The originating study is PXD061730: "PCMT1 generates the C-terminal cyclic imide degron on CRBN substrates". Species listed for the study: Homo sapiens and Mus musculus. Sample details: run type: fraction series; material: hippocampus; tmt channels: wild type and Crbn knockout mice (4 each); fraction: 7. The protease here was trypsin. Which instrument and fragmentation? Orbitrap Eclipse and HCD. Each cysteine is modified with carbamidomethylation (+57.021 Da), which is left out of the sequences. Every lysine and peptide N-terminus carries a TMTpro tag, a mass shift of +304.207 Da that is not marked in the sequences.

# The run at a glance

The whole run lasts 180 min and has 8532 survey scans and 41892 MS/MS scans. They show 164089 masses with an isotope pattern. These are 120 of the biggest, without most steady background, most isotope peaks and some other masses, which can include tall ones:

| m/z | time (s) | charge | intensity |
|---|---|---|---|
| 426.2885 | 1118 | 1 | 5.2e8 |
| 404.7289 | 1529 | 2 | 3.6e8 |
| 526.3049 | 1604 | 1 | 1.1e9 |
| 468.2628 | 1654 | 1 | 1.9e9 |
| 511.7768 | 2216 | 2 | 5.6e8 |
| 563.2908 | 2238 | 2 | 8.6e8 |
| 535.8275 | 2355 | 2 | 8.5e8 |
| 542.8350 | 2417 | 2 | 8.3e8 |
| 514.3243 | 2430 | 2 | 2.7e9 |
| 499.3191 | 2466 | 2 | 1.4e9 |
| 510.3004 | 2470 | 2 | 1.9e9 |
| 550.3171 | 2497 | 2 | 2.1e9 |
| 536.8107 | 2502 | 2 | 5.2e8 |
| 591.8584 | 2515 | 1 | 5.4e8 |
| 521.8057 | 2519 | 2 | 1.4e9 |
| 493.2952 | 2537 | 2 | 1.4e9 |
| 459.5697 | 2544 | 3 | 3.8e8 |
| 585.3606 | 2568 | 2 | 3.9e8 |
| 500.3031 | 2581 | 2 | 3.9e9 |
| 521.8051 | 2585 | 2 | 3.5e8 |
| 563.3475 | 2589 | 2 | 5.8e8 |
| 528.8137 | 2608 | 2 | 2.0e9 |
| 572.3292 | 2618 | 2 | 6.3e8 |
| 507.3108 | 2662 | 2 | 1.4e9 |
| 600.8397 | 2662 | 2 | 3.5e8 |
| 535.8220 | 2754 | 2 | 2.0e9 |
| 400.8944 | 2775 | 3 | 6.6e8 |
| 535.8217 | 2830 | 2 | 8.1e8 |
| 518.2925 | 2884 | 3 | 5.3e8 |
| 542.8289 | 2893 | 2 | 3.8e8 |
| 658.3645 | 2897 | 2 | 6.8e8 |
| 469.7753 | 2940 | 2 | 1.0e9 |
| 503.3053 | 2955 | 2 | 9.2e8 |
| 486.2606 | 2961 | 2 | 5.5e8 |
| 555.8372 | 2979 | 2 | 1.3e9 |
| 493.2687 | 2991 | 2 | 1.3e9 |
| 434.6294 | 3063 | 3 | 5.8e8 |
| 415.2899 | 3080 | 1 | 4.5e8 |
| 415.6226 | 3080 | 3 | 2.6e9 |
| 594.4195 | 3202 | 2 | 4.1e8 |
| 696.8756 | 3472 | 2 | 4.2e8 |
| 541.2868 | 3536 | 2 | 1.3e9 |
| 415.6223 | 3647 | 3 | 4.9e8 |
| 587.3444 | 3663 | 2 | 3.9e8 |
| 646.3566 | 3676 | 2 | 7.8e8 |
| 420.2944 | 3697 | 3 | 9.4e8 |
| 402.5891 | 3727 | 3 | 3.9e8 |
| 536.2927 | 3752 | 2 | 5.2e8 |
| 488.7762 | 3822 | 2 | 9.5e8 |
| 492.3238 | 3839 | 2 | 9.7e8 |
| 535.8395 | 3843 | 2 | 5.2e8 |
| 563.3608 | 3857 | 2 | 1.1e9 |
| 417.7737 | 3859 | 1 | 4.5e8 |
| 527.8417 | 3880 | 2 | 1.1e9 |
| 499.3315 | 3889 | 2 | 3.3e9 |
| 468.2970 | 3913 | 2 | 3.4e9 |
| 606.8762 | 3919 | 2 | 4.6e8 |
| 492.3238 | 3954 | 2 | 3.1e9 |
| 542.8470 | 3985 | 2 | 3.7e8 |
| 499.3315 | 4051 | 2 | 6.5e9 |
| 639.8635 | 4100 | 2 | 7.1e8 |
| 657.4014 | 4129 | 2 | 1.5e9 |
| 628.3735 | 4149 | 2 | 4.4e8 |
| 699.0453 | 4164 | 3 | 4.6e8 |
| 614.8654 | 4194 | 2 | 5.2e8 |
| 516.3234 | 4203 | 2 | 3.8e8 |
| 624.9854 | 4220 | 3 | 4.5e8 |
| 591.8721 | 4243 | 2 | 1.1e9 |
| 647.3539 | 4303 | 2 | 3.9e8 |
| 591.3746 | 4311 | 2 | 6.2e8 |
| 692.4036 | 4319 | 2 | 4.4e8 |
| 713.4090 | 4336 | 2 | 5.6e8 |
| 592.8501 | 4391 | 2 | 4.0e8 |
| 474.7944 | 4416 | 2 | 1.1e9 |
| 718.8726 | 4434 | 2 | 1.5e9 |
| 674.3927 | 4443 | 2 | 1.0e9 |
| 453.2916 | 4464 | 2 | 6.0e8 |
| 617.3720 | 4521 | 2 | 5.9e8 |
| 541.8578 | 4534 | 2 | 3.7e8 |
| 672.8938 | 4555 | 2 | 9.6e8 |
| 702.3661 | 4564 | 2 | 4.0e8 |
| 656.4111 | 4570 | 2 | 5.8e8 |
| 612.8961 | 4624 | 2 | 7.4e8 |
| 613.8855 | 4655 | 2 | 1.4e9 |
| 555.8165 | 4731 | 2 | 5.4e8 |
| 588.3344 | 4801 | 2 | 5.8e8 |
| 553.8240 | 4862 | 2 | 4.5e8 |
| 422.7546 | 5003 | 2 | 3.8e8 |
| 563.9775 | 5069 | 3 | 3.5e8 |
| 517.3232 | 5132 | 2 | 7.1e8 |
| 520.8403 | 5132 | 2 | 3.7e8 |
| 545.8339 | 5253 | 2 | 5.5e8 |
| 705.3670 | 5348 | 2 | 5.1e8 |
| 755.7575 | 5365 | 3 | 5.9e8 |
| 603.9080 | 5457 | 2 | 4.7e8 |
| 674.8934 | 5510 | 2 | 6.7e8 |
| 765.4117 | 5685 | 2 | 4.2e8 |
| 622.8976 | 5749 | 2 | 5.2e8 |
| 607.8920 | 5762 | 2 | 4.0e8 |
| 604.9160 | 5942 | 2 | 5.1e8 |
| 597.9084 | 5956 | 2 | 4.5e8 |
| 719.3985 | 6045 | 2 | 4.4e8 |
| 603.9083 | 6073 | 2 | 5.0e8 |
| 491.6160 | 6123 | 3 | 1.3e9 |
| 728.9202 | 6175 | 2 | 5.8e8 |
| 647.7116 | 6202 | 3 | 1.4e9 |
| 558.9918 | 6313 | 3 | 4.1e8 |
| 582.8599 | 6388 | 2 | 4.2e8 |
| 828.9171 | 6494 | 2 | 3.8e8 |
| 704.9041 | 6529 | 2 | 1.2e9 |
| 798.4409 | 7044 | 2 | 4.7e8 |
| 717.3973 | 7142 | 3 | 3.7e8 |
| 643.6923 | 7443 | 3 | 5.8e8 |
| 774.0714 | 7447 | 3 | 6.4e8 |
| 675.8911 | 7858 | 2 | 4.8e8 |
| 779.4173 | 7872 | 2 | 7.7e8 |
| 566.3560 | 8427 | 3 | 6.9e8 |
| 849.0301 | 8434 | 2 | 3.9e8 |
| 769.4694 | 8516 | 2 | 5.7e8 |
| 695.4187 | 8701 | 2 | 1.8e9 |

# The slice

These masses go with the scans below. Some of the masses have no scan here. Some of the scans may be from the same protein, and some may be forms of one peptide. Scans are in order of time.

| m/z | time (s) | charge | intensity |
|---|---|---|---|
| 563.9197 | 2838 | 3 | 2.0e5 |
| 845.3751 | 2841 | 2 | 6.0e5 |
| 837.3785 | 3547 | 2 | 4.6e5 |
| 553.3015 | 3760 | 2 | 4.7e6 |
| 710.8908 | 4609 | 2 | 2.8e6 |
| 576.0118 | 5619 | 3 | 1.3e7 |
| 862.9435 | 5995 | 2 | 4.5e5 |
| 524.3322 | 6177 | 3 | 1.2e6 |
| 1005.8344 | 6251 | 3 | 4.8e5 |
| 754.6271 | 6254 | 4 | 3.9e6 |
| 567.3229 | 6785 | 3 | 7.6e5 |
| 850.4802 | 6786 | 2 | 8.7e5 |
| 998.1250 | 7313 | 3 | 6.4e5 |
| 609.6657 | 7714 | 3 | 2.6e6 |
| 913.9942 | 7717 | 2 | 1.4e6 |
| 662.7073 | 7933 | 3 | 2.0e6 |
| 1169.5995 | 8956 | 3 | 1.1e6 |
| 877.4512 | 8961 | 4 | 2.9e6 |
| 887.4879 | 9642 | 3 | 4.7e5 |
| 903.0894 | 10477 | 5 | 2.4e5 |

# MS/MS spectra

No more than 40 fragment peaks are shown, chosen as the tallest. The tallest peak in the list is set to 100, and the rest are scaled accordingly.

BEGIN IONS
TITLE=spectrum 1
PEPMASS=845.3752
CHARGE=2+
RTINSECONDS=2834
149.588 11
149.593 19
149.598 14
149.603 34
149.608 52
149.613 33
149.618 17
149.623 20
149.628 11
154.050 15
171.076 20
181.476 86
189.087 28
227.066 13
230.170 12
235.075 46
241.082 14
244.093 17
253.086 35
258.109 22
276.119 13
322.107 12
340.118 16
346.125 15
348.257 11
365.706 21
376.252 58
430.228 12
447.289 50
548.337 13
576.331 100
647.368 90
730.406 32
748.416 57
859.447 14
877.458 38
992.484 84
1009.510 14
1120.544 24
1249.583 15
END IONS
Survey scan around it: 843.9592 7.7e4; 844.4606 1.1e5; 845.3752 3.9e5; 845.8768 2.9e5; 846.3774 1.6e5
Sequences that fit:
#1 AAEATEDQETSM(+15.99)S - high, 99%
From: Caytaxin (Atcay, Q8BHE3)
Labelled peaks: 189.087 y2-CH4SO | 235.075 y2-H2O | 244.093 internal-DQ | 253.086 y2 | 258.109 internal-QE | 276.119 y3-CH4SO | 322.107 y3-H2O | 340.118 y3 | 346.125 internal-TED | 348.257 a1 | 376.252 b1 | 447.289 b2 | 548.337 a3 | 576.331 b3 | 647.368 b4 | 730.406 b5-H2O | 748.416 b5 | 859.447 b6-H2O | 877.458 b6 | 992.484 b7 | 1120.544 b8 | 1249.583 b9

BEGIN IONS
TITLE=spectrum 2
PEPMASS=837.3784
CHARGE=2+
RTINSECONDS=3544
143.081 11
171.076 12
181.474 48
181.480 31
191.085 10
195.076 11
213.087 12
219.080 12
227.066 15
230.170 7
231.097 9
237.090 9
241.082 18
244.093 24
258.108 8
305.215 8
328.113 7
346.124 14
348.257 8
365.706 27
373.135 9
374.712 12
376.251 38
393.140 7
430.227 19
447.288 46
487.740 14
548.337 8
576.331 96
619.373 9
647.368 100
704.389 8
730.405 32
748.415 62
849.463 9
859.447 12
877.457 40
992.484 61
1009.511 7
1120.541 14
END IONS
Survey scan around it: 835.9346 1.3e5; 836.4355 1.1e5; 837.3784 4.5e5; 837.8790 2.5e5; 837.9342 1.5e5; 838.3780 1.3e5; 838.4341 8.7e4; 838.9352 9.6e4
Against scan 1, this peptide measures about 15.99 Da lighter. Recurring here: that scan's b1, b2, b3, b4, b5, b6, b7 and b8. Moved by the same mass: that scan's y2 to 237.090.
Sequences that fit:
#1 AAEATEDQETSMS - high, 99%
From: Caytaxin (Atcay, Q8BHE3)
Labelled peaks: 213.087 internal-TE-H2O | 219.080 y2-H2O | 231.097 internal-TE | 237.090 y2 | 244.093 internal-DQ | 258.108 internal-QE | 305.215 cleaved tag | 328.113 internal-TED-H2O | 346.124 internal-TED | 348.257 a1 | 373.135 internal-EDQ | 376.251 b1 | 447.288 b2 | 548.337 a3 | 576.331 b3 | 619.373 a4 | 647.368 b4 | 730.405 b5-H2O | 748.415 b5 | 849.463 a6 | 859.447 b6-H2O | 877.457 b6 | 992.484 b7 | 1120.541 b8

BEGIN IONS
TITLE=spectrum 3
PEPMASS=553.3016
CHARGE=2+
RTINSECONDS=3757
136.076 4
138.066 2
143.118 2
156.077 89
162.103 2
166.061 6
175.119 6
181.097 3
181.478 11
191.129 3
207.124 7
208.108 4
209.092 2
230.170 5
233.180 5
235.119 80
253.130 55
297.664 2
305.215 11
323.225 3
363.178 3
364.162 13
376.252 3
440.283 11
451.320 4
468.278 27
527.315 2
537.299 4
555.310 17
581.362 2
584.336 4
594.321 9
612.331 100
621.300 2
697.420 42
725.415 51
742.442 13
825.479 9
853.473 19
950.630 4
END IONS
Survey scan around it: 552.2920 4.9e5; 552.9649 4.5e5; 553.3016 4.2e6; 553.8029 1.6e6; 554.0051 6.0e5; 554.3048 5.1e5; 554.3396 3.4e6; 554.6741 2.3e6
Sequences that fit:
#1 YSGLQPH - high, 99%
From: C-1-tetrahydrofolate synthase, cytoplasmic (Mthfd1, Q922D8)
Labelled peaks: 136.076 imm. Y | 138.066 y1-H2O | 156.077 y1 | 235.119 y2-H2O | 253.130 y2 | 305.215 cleaved tag | 363.178 y3-H2O | 364.162 y3-NH3 | 440.283 a1 | 468.278 b1 | 527.315 a2 | 537.299 b2-H2O | 555.310 b2 | 584.336 a3 | 594.321 b3-H2O | 612.331 b3 | 621.300 y6-NH3 | 697.420 a4 | 725.415 b4 | 825.479 a5 | 853.473 b5

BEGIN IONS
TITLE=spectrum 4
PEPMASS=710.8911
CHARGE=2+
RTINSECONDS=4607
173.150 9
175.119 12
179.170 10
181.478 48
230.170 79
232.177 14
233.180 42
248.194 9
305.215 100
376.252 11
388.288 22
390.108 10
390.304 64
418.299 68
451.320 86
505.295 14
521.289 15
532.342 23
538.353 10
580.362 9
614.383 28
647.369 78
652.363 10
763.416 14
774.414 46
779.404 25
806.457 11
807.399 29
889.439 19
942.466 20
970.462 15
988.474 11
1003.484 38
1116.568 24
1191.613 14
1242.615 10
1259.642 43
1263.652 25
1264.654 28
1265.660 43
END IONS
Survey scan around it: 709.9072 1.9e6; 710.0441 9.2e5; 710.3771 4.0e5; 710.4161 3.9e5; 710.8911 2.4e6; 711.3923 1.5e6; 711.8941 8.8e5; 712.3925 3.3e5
Sequences that fit:
#1 AEFACSK - fairly high, 90%
From: Isoform 2 of Myomegalin (Pde4dip, Q80YT7-2) (or a close relative)
Labelled peaks: 305.215 cleaved tag | 376.252 b1 | 451.320 y1 | 505.295 b2 | 538.353 y2 | 652.363 b3 | 942.466 a6 | 970.462 b6

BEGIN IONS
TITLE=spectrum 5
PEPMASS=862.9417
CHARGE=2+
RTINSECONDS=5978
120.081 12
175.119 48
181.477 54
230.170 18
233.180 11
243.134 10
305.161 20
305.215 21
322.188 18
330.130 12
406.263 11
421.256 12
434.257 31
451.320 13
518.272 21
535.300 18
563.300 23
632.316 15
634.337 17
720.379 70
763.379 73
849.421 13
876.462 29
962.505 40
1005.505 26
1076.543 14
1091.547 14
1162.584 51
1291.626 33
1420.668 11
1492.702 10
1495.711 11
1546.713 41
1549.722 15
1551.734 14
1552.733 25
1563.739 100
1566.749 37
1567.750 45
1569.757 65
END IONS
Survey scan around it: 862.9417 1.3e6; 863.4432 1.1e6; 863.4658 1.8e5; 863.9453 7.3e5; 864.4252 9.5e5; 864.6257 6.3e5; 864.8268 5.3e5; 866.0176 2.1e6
Sequences that fit:
#1 EEAELEANNVFR - high, 99%
From: UMP-CMP kinase 2, mitochondrial (Cmpk2, Q3U5Q7)
Labelled peaks: 120.081 imm. F | 175.119 y1 | 243.134 internal-EL | 305.161 y2-NH3 | 305.215 cleaved tag | 322.188 y2 | 330.130 internal-EAE | 406.263 a1 | 421.256 y3 | 434.257 b1 | 518.272 y4-NH3 | 535.300 y4 | 563.300 b2 | 632.316 y5-NH3 | 634.337 b3 | 720.379 y6 | 763.379 b4 | 849.421 y7 | 876.462 b5 | 962.505 y8 | 1005.505 b6 | 1076.543 b7 | 1091.547 y9 | 1162.584 y10 | 1291.626 y11

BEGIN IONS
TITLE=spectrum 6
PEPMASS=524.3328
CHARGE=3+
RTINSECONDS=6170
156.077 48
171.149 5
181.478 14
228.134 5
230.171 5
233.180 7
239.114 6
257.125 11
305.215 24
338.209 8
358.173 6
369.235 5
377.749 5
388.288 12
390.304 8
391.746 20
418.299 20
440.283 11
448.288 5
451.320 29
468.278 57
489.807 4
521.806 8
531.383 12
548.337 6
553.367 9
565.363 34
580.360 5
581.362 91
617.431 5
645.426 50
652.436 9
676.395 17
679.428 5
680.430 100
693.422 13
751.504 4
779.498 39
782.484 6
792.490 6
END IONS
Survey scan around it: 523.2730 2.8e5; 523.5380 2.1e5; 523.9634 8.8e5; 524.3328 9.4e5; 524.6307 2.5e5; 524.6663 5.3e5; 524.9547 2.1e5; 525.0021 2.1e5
Sequences that fit:
#1 YIVVVQNK - high, 99%
From: p21-activated protein kinase-interacting protein 1 (Pak1ip1, Q9DCE5)
Labelled peaks: 228.134 internal-VQ | 305.215 cleaved tag | 440.283 a1 | 451.320 y1 | 468.278 b1 | 548.337 y2-NH3 | 553.367 a2 | 565.363 y2 | 581.362 b2 | 652.436 a3 | 676.395 y3-NH3 | 680.430 b3 | 693.422 y3 | 751.504 a4 | 779.498 b4 | 792.490 y4

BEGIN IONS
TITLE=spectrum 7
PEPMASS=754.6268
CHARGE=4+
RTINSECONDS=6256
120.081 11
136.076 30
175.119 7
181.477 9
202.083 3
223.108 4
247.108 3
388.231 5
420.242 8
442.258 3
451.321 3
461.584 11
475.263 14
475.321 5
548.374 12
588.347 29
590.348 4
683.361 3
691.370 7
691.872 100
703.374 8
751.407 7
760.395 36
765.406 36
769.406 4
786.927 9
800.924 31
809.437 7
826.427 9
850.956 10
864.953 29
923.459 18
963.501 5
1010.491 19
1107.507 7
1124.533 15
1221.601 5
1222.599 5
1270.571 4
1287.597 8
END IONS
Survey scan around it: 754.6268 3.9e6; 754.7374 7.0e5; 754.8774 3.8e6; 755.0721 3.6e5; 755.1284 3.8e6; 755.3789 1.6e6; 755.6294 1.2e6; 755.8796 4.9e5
Sequences that fit:
#1 N(+0.98)GLHRPVSTDFAQYNSYGDISGGVR - high, 99%
From: Actin-binding LIM protein 1 (Ablim1, Q8K4G5)
Labelled peaks: 120.081 imm. F | 136.076 imm. Y | 175.119 y1 | 202.083 internal-NS | 388.231 y4 | 420.242 b1 | 442.258 b5++ | 461.584 b10+++ | 475.263 y5 | 588.347 y6 | 590.348 b3 | 683.361 b10-NH3++ | 691.872 b10++ | 703.374 y7 | 760.395 y8 | 765.406 b11++ | 800.924 b12++ | 864.953 b13++ | 923.459 y9 | 1010.491 y10 | 1107.507 y11-NH3 | 1124.533 y11 | 1270.571 y12-NH3 | 1287.597 y12

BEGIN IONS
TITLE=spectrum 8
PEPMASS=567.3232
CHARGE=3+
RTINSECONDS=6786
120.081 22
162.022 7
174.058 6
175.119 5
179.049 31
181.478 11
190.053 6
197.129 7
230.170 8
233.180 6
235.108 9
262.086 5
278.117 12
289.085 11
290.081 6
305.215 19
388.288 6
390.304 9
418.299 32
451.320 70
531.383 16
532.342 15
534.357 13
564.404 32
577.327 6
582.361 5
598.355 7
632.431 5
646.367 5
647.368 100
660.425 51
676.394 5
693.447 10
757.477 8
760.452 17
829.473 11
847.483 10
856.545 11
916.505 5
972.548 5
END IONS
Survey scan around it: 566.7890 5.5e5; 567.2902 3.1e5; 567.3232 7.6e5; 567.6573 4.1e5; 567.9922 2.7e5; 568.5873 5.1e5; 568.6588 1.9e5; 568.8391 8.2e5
Sequences that fit:
#1 LNDLSCELK - high, 99%
From: Isoform 2 of Myomegalin (Pde4dip, Q80YT7-2) (or a close relative)
Labelled peaks: 262.086 internal-CE-CO | 290.081 internal-CE | 305.215 cleaved tag | 390.304 a1 | 418.299 b1 | 451.320 y1 | 532.342 b2 | 564.404 y2 | 647.368 b3 | 693.447 y3 | 760.452 b4 | 829.473 b5-H2O | 847.483 b5

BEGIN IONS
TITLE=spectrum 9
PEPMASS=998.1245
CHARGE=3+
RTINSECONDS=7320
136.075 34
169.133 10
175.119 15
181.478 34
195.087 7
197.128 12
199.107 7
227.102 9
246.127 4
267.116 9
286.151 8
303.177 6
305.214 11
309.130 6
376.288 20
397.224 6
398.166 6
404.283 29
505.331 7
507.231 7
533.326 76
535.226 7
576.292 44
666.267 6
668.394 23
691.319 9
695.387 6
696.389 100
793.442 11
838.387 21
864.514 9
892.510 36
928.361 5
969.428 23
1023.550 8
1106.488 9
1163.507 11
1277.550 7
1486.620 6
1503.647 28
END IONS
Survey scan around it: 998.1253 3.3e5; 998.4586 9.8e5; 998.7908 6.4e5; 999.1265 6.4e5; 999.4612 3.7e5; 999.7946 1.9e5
Sequences that fit:
#1 VEYPVMYSTDPENGHMFN(+0.98)CIQR - high, 99%
From: Glutathione S-transferase 3, mitochondrial (Mgst3, Q9CPU4)
Labelled peaks: 136.075 imm. Y | 169.133 internal-PV-CO | 175.119 y1 | 195.087 internal-GH | 197.128 internal-PV | 199.107 internal-PE-CO | 227.102 internal-PE | 286.151 y2-NH3 | 303.177 y2 | 305.214 cleaved tag | 309.130 internal-NGH | 376.288 a1 | 398.166 internal-PENG | 404.283 b1 | 505.331 a2 | 533.326 b2 | 535.226 internal-PENGH | 576.292 y4 | 666.267 internal-PENGHM | 668.394 a3 | 691.319 y5 | 696.389 b3 | 793.442 b4 | 838.387 y6 | 864.514 a5 | 892.510 b5 | 969.428 y7 | 1023.550 b6 | 1106.488 y8 | 1163.507 y9 | 1277.550 y10 | 1486.620 y12-NH3 | 1503.647 y12

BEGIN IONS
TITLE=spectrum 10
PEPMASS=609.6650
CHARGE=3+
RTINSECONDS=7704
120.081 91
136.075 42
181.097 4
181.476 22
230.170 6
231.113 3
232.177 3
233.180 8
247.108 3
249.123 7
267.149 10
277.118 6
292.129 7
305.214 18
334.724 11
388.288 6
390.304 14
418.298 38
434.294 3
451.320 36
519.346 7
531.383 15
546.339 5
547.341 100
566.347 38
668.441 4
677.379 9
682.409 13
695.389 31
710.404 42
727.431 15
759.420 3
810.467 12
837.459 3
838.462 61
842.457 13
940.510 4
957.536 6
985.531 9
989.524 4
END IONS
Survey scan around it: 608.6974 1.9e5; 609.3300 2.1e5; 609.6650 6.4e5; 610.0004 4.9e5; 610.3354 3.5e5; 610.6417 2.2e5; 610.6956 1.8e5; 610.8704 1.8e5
Sequences that fit:
#1 IEYQFFEDK - high, 99%
From: UDP-glucose:glycoprotein glucosyltransferase 1 (Uggt1, Q6P5E4)
Labelled peaks: 120.081 imm. F | 136.075 imm. Y | 249.123 internal-FE-CO | 277.118 internal-FE | 292.129 internal-YQ | 305.214 cleaved tag | 390.304 a1 | 418.298 b1 | 434.294 y1-NH3 | 451.320 y1 | 519.346 a2 | 547.341 b2 | 566.347 y2 | 677.379 y3-H2O | 682.409 a3 | 695.389 y3 | 710.404 b3 | 810.467 a4 | 838.462 b4 | 842.457 y4 | 957.536 a5 | 985.531 b5 | 989.524 y5

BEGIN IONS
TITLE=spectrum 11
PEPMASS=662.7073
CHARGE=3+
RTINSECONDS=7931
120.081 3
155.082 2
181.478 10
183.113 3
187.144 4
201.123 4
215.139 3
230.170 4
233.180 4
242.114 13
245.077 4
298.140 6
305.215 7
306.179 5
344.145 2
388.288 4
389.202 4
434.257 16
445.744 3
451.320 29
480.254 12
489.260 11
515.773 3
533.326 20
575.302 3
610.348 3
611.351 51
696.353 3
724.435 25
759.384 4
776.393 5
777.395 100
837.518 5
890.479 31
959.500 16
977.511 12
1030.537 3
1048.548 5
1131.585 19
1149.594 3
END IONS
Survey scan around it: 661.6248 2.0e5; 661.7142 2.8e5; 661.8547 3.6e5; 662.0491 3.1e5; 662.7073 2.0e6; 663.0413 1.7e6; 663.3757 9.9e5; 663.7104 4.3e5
Sequences that fit:
#1 EVEDLSATLLCK - high, 99%
From: Isoform 2 of Myomegalin (Pde4dip, Q80YT7-2) (or a close relative)
Labelled peaks: 183.113 internal-LS-H2O | 187.144 internal-TL-CO | 201.123 internal-LS | 215.139 internal-TL | 245.077 internal-ED | 305.215 cleaved tag | 306.179 y2++ | 344.145 internal-VED | 434.257 b1 | 451.320 y1 | 533.326 b2 | 611.351 y2 | 724.435 y3 | 759.384 b4-H2O | 777.395 b4 | 837.518 y4 | 890.479 b5 | 959.500 b6-H2O | 977.511 b6 | 1030.537 b7-H2O | 1048.548 b7 | 1131.585 b8-H2O | 1149.594 b8

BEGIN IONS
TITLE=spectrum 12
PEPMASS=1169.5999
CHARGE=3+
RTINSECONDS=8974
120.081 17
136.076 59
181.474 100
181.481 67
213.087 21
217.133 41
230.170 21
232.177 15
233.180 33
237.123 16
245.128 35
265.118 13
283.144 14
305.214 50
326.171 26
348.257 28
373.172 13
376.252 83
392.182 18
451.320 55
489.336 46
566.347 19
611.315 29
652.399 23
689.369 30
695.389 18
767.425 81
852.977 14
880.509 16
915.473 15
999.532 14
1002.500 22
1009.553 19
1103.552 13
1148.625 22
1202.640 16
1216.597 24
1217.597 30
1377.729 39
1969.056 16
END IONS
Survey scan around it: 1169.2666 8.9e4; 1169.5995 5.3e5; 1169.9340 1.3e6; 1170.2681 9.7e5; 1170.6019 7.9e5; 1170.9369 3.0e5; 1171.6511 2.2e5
Sequences that fit:
#1 AIYDIERPDLITYEPFYTSGYEDK - high, 99%
From: Actin-binding LIM protein 1 (Ablim1, Q8K4G5)
Labelled peaks: 120.081 imm. F | 136.076 imm. Y | 213.087 internal-PD | 217.133 internal-PF-CO | 237.123 internal-TY-CO | 245.128 internal-PF | 265.118 internal-TY | 305.214 cleaved tag | 326.171 internal-PDL | 348.257 a1 | 376.252 b1 | 392.182 internal-IYD | 451.320 y1 | 489.336 b2 | 566.347 y2 | 652.399 b3 | 689.369 b9++ | 695.389 y3 | 767.425 b4 | 852.977 b12++ | 880.509 b5 | 915.473 y5 | 1002.500 y6 | 1009.553 b6 | 1103.552 y7 | 1148.625 b7-NH3 | 1377.729 b9

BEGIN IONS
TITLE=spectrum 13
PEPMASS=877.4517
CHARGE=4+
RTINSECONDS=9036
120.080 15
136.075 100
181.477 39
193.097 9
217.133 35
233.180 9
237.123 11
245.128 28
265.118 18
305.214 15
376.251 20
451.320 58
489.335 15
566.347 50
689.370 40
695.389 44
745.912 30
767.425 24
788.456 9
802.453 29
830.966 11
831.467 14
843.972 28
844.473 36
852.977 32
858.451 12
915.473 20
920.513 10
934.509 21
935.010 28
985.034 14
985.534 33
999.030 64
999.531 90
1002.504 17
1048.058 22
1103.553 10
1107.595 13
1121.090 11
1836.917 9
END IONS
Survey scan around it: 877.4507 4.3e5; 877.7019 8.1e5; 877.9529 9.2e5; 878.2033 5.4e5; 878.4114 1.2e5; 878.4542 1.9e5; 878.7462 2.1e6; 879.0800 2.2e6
The same neutral mass as scan 12, at another charge. Shared peaks include scan 12's b9++, b12++, y1, y2, y3, y5, y6 and y7.
Sequences that fit:
#1 AIYDIERPDLITYEPFYTSGYEDK - high, 99%
From: Actin-binding LIM protein 1 (Ablim1, Q8K4G5)
Labelled peaks: 120.080 imm. F | 136.075 imm. Y | 217.133 internal-PF-CO | 237.123 internal-TY-CO | 245.128 internal-PF | 265.118 internal-TY | 305.214 cleaved tag | 376.251 b1 | 451.320 y1 | 489.335 b2 | 566.347 y2 | 689.370 b9++ | 695.389 y3 | 745.912 b10++ | 767.425 b4 | 802.453 b11++ | 843.972 b12-H2O++ | 844.473 b12-H2O++ M+1 | 852.977 b12++ | 858.451 y4 | 915.473 y5 | 934.509 b13++ | 935.010 b13++ M+1 | 999.030 b14++ | 999.531 b14++ M+1 | 1002.504 y6 | 1103.553 y7 | 1121.090 b16++

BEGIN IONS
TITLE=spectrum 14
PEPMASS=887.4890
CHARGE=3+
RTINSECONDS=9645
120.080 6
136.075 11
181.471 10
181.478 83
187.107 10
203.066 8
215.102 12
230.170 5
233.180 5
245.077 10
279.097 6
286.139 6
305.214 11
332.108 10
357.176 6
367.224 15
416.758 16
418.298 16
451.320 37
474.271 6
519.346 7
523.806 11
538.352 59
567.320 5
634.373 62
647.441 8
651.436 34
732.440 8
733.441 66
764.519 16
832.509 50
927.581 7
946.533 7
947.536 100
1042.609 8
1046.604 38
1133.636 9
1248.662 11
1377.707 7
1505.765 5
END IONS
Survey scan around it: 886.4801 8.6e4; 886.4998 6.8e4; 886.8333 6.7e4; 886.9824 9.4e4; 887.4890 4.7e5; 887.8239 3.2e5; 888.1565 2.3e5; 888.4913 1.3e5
Sequences that fit:
#1 LTDVVDVSDEAGLDYLLSK - high, 99%
From: Synemin (Synm, Q70IV5)
Labelled peaks: 136.075 imm. Y | 187.107 internal-VS | 203.066 internal-SD | 215.102 internal-DV | 245.077 internal-DE | 279.097 internal-DY | 286.139 internal-GLD | 305.214 cleaved tag | 332.108 internal-SDE | 357.176 internal-AGLD | 418.298 b1 | 451.320 y1 | 519.346 b2 | 538.352 y2 | 634.373 b3 | 651.436 y3 | 733.441 b4 | 764.519 y4 | 832.509 b5 | 927.581 y5 | 947.536 b6 | 1042.609 y6 | 1046.604 b7 | 1133.636 b8 | 1248.662 b9 | 1377.707 b10 | 1505.765 b12

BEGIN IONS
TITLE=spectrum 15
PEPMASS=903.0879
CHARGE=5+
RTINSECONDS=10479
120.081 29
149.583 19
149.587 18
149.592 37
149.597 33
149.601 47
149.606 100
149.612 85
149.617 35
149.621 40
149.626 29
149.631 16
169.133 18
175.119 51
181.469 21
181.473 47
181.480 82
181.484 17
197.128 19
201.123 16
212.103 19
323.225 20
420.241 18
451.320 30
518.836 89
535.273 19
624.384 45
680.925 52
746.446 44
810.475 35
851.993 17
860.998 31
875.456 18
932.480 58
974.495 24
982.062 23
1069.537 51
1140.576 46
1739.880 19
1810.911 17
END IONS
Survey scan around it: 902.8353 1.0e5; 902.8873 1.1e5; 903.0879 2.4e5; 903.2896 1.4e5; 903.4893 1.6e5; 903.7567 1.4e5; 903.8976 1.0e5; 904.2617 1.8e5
Sequences that fit:
#1 DAIKPNLMQTLEGTPVFVHAGPFANIAHGNSSIIADR picked at isotope +1 - fairly high, 90%
From: C-1-tetrahydrofolate synthase, cytoplasmic (Mthfd1, Q922D8)
Labelled peaks: 120.081 imm. F | 169.133 internal-PV-CO | 175.119 y1 | 197.128 internal-PV | 201.123 internal-SI | 212.103 internal-PN | 420.241 b1 | 518.836 b4++ | 535.273 y10++ | 624.384 b6++ | 680.925 b7++ | 746.446 b8++ | 810.475 b9++ | 851.993 b10-H2O++ | 860.998 b10++ | 875.456 y8 | 932.480 y9 | 974.495 y19++ | 982.062 b12++ | 1069.537 y10 | 1140.576 y11 | 1739.880 y17 | 1810.911 y18

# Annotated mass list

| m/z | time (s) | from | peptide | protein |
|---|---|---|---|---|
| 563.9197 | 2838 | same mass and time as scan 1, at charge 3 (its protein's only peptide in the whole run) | AAEATEDQETSM(+15.99)S | Atcay (rests on one peptide) |
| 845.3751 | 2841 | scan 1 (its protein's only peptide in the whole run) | AAEATEDQETSM(+15.99)S | Atcay (rests on one peptide) |
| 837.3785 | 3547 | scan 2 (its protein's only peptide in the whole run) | AAEATEDQETSMS | Atcay (rests on one peptide) |
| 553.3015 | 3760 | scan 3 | YSGLQPH | Mthfd1 |
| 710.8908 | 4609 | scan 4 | AEFACSK | Pde4dip (or a close relative) |
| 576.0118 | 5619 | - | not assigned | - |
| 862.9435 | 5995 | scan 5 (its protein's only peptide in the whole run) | EEAELEANNVFR | Cmpk2 (rests on one peptide) |
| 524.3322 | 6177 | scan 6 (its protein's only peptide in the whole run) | YIVVVQNK | Pak1ip1 (rests on one peptide) |
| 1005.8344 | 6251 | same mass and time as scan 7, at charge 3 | N(+0.98)GLHRPVSTDFAQYNSYGDISGGVR | Ablim1 |
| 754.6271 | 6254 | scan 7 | N(+0.98)GLHRPVSTDFAQYNSYGDISGGVR | Ablim1 |
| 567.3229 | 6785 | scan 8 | LNDLSCELK | Pde4dip (or a close relative) |
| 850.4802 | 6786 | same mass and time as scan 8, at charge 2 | LNDLSCELK | Pde4dip (or a close relative) |
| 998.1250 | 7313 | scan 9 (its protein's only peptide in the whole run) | VEYPVMYSTDPENGHMFN(+0.98)CIQR | Mgst3 (rests on one peptide) |
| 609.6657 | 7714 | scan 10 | IEYQFFEDK | Uggt1 |
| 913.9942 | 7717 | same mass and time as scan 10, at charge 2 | IEYQFFEDK | Uggt1 |
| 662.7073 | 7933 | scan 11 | EVEDLSATLLCK | Pde4dip (or a close relative) |
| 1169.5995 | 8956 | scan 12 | AIYDIERPDLITYEPFYTSGYEDK | Ablim1 |
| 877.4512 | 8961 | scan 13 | AIYDIERPDLITYEPFYTSGYEDK | Ablim1 |
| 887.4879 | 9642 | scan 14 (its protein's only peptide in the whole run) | LTDVVDVSDEAGLDYLLSK | Synm (rests on one peptide) |
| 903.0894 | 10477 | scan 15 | DAIKPNLMQTLEGTPVFVHAGPFANIAHGNSSIIADR picked at isotope +1 | Mthfd1 |

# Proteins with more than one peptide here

- Scans 3 and 15: 2 peptides of C-1-tetrahydrofolate synthase, cytoplasmic (Mthfd1, Q922D8). These scans cover residues 617-653 and 687-693 of its 935 residues.
- Scans 4, 8 and 11: 3 peptides of Isoform 2 of Myomegalin (Pde4dip, Q80YT7-2). These scans cover residues 47-53, 425-433 and 756-767 of its 1118 residues. Each could also come from a close relative.
- Scans 7, 12 and 13: 2 peptides of Actin-binding LIM protein 1 (Ablim1, Q8K4G5). These scans cover residues 438-461 and 745-769 of its 861 residues.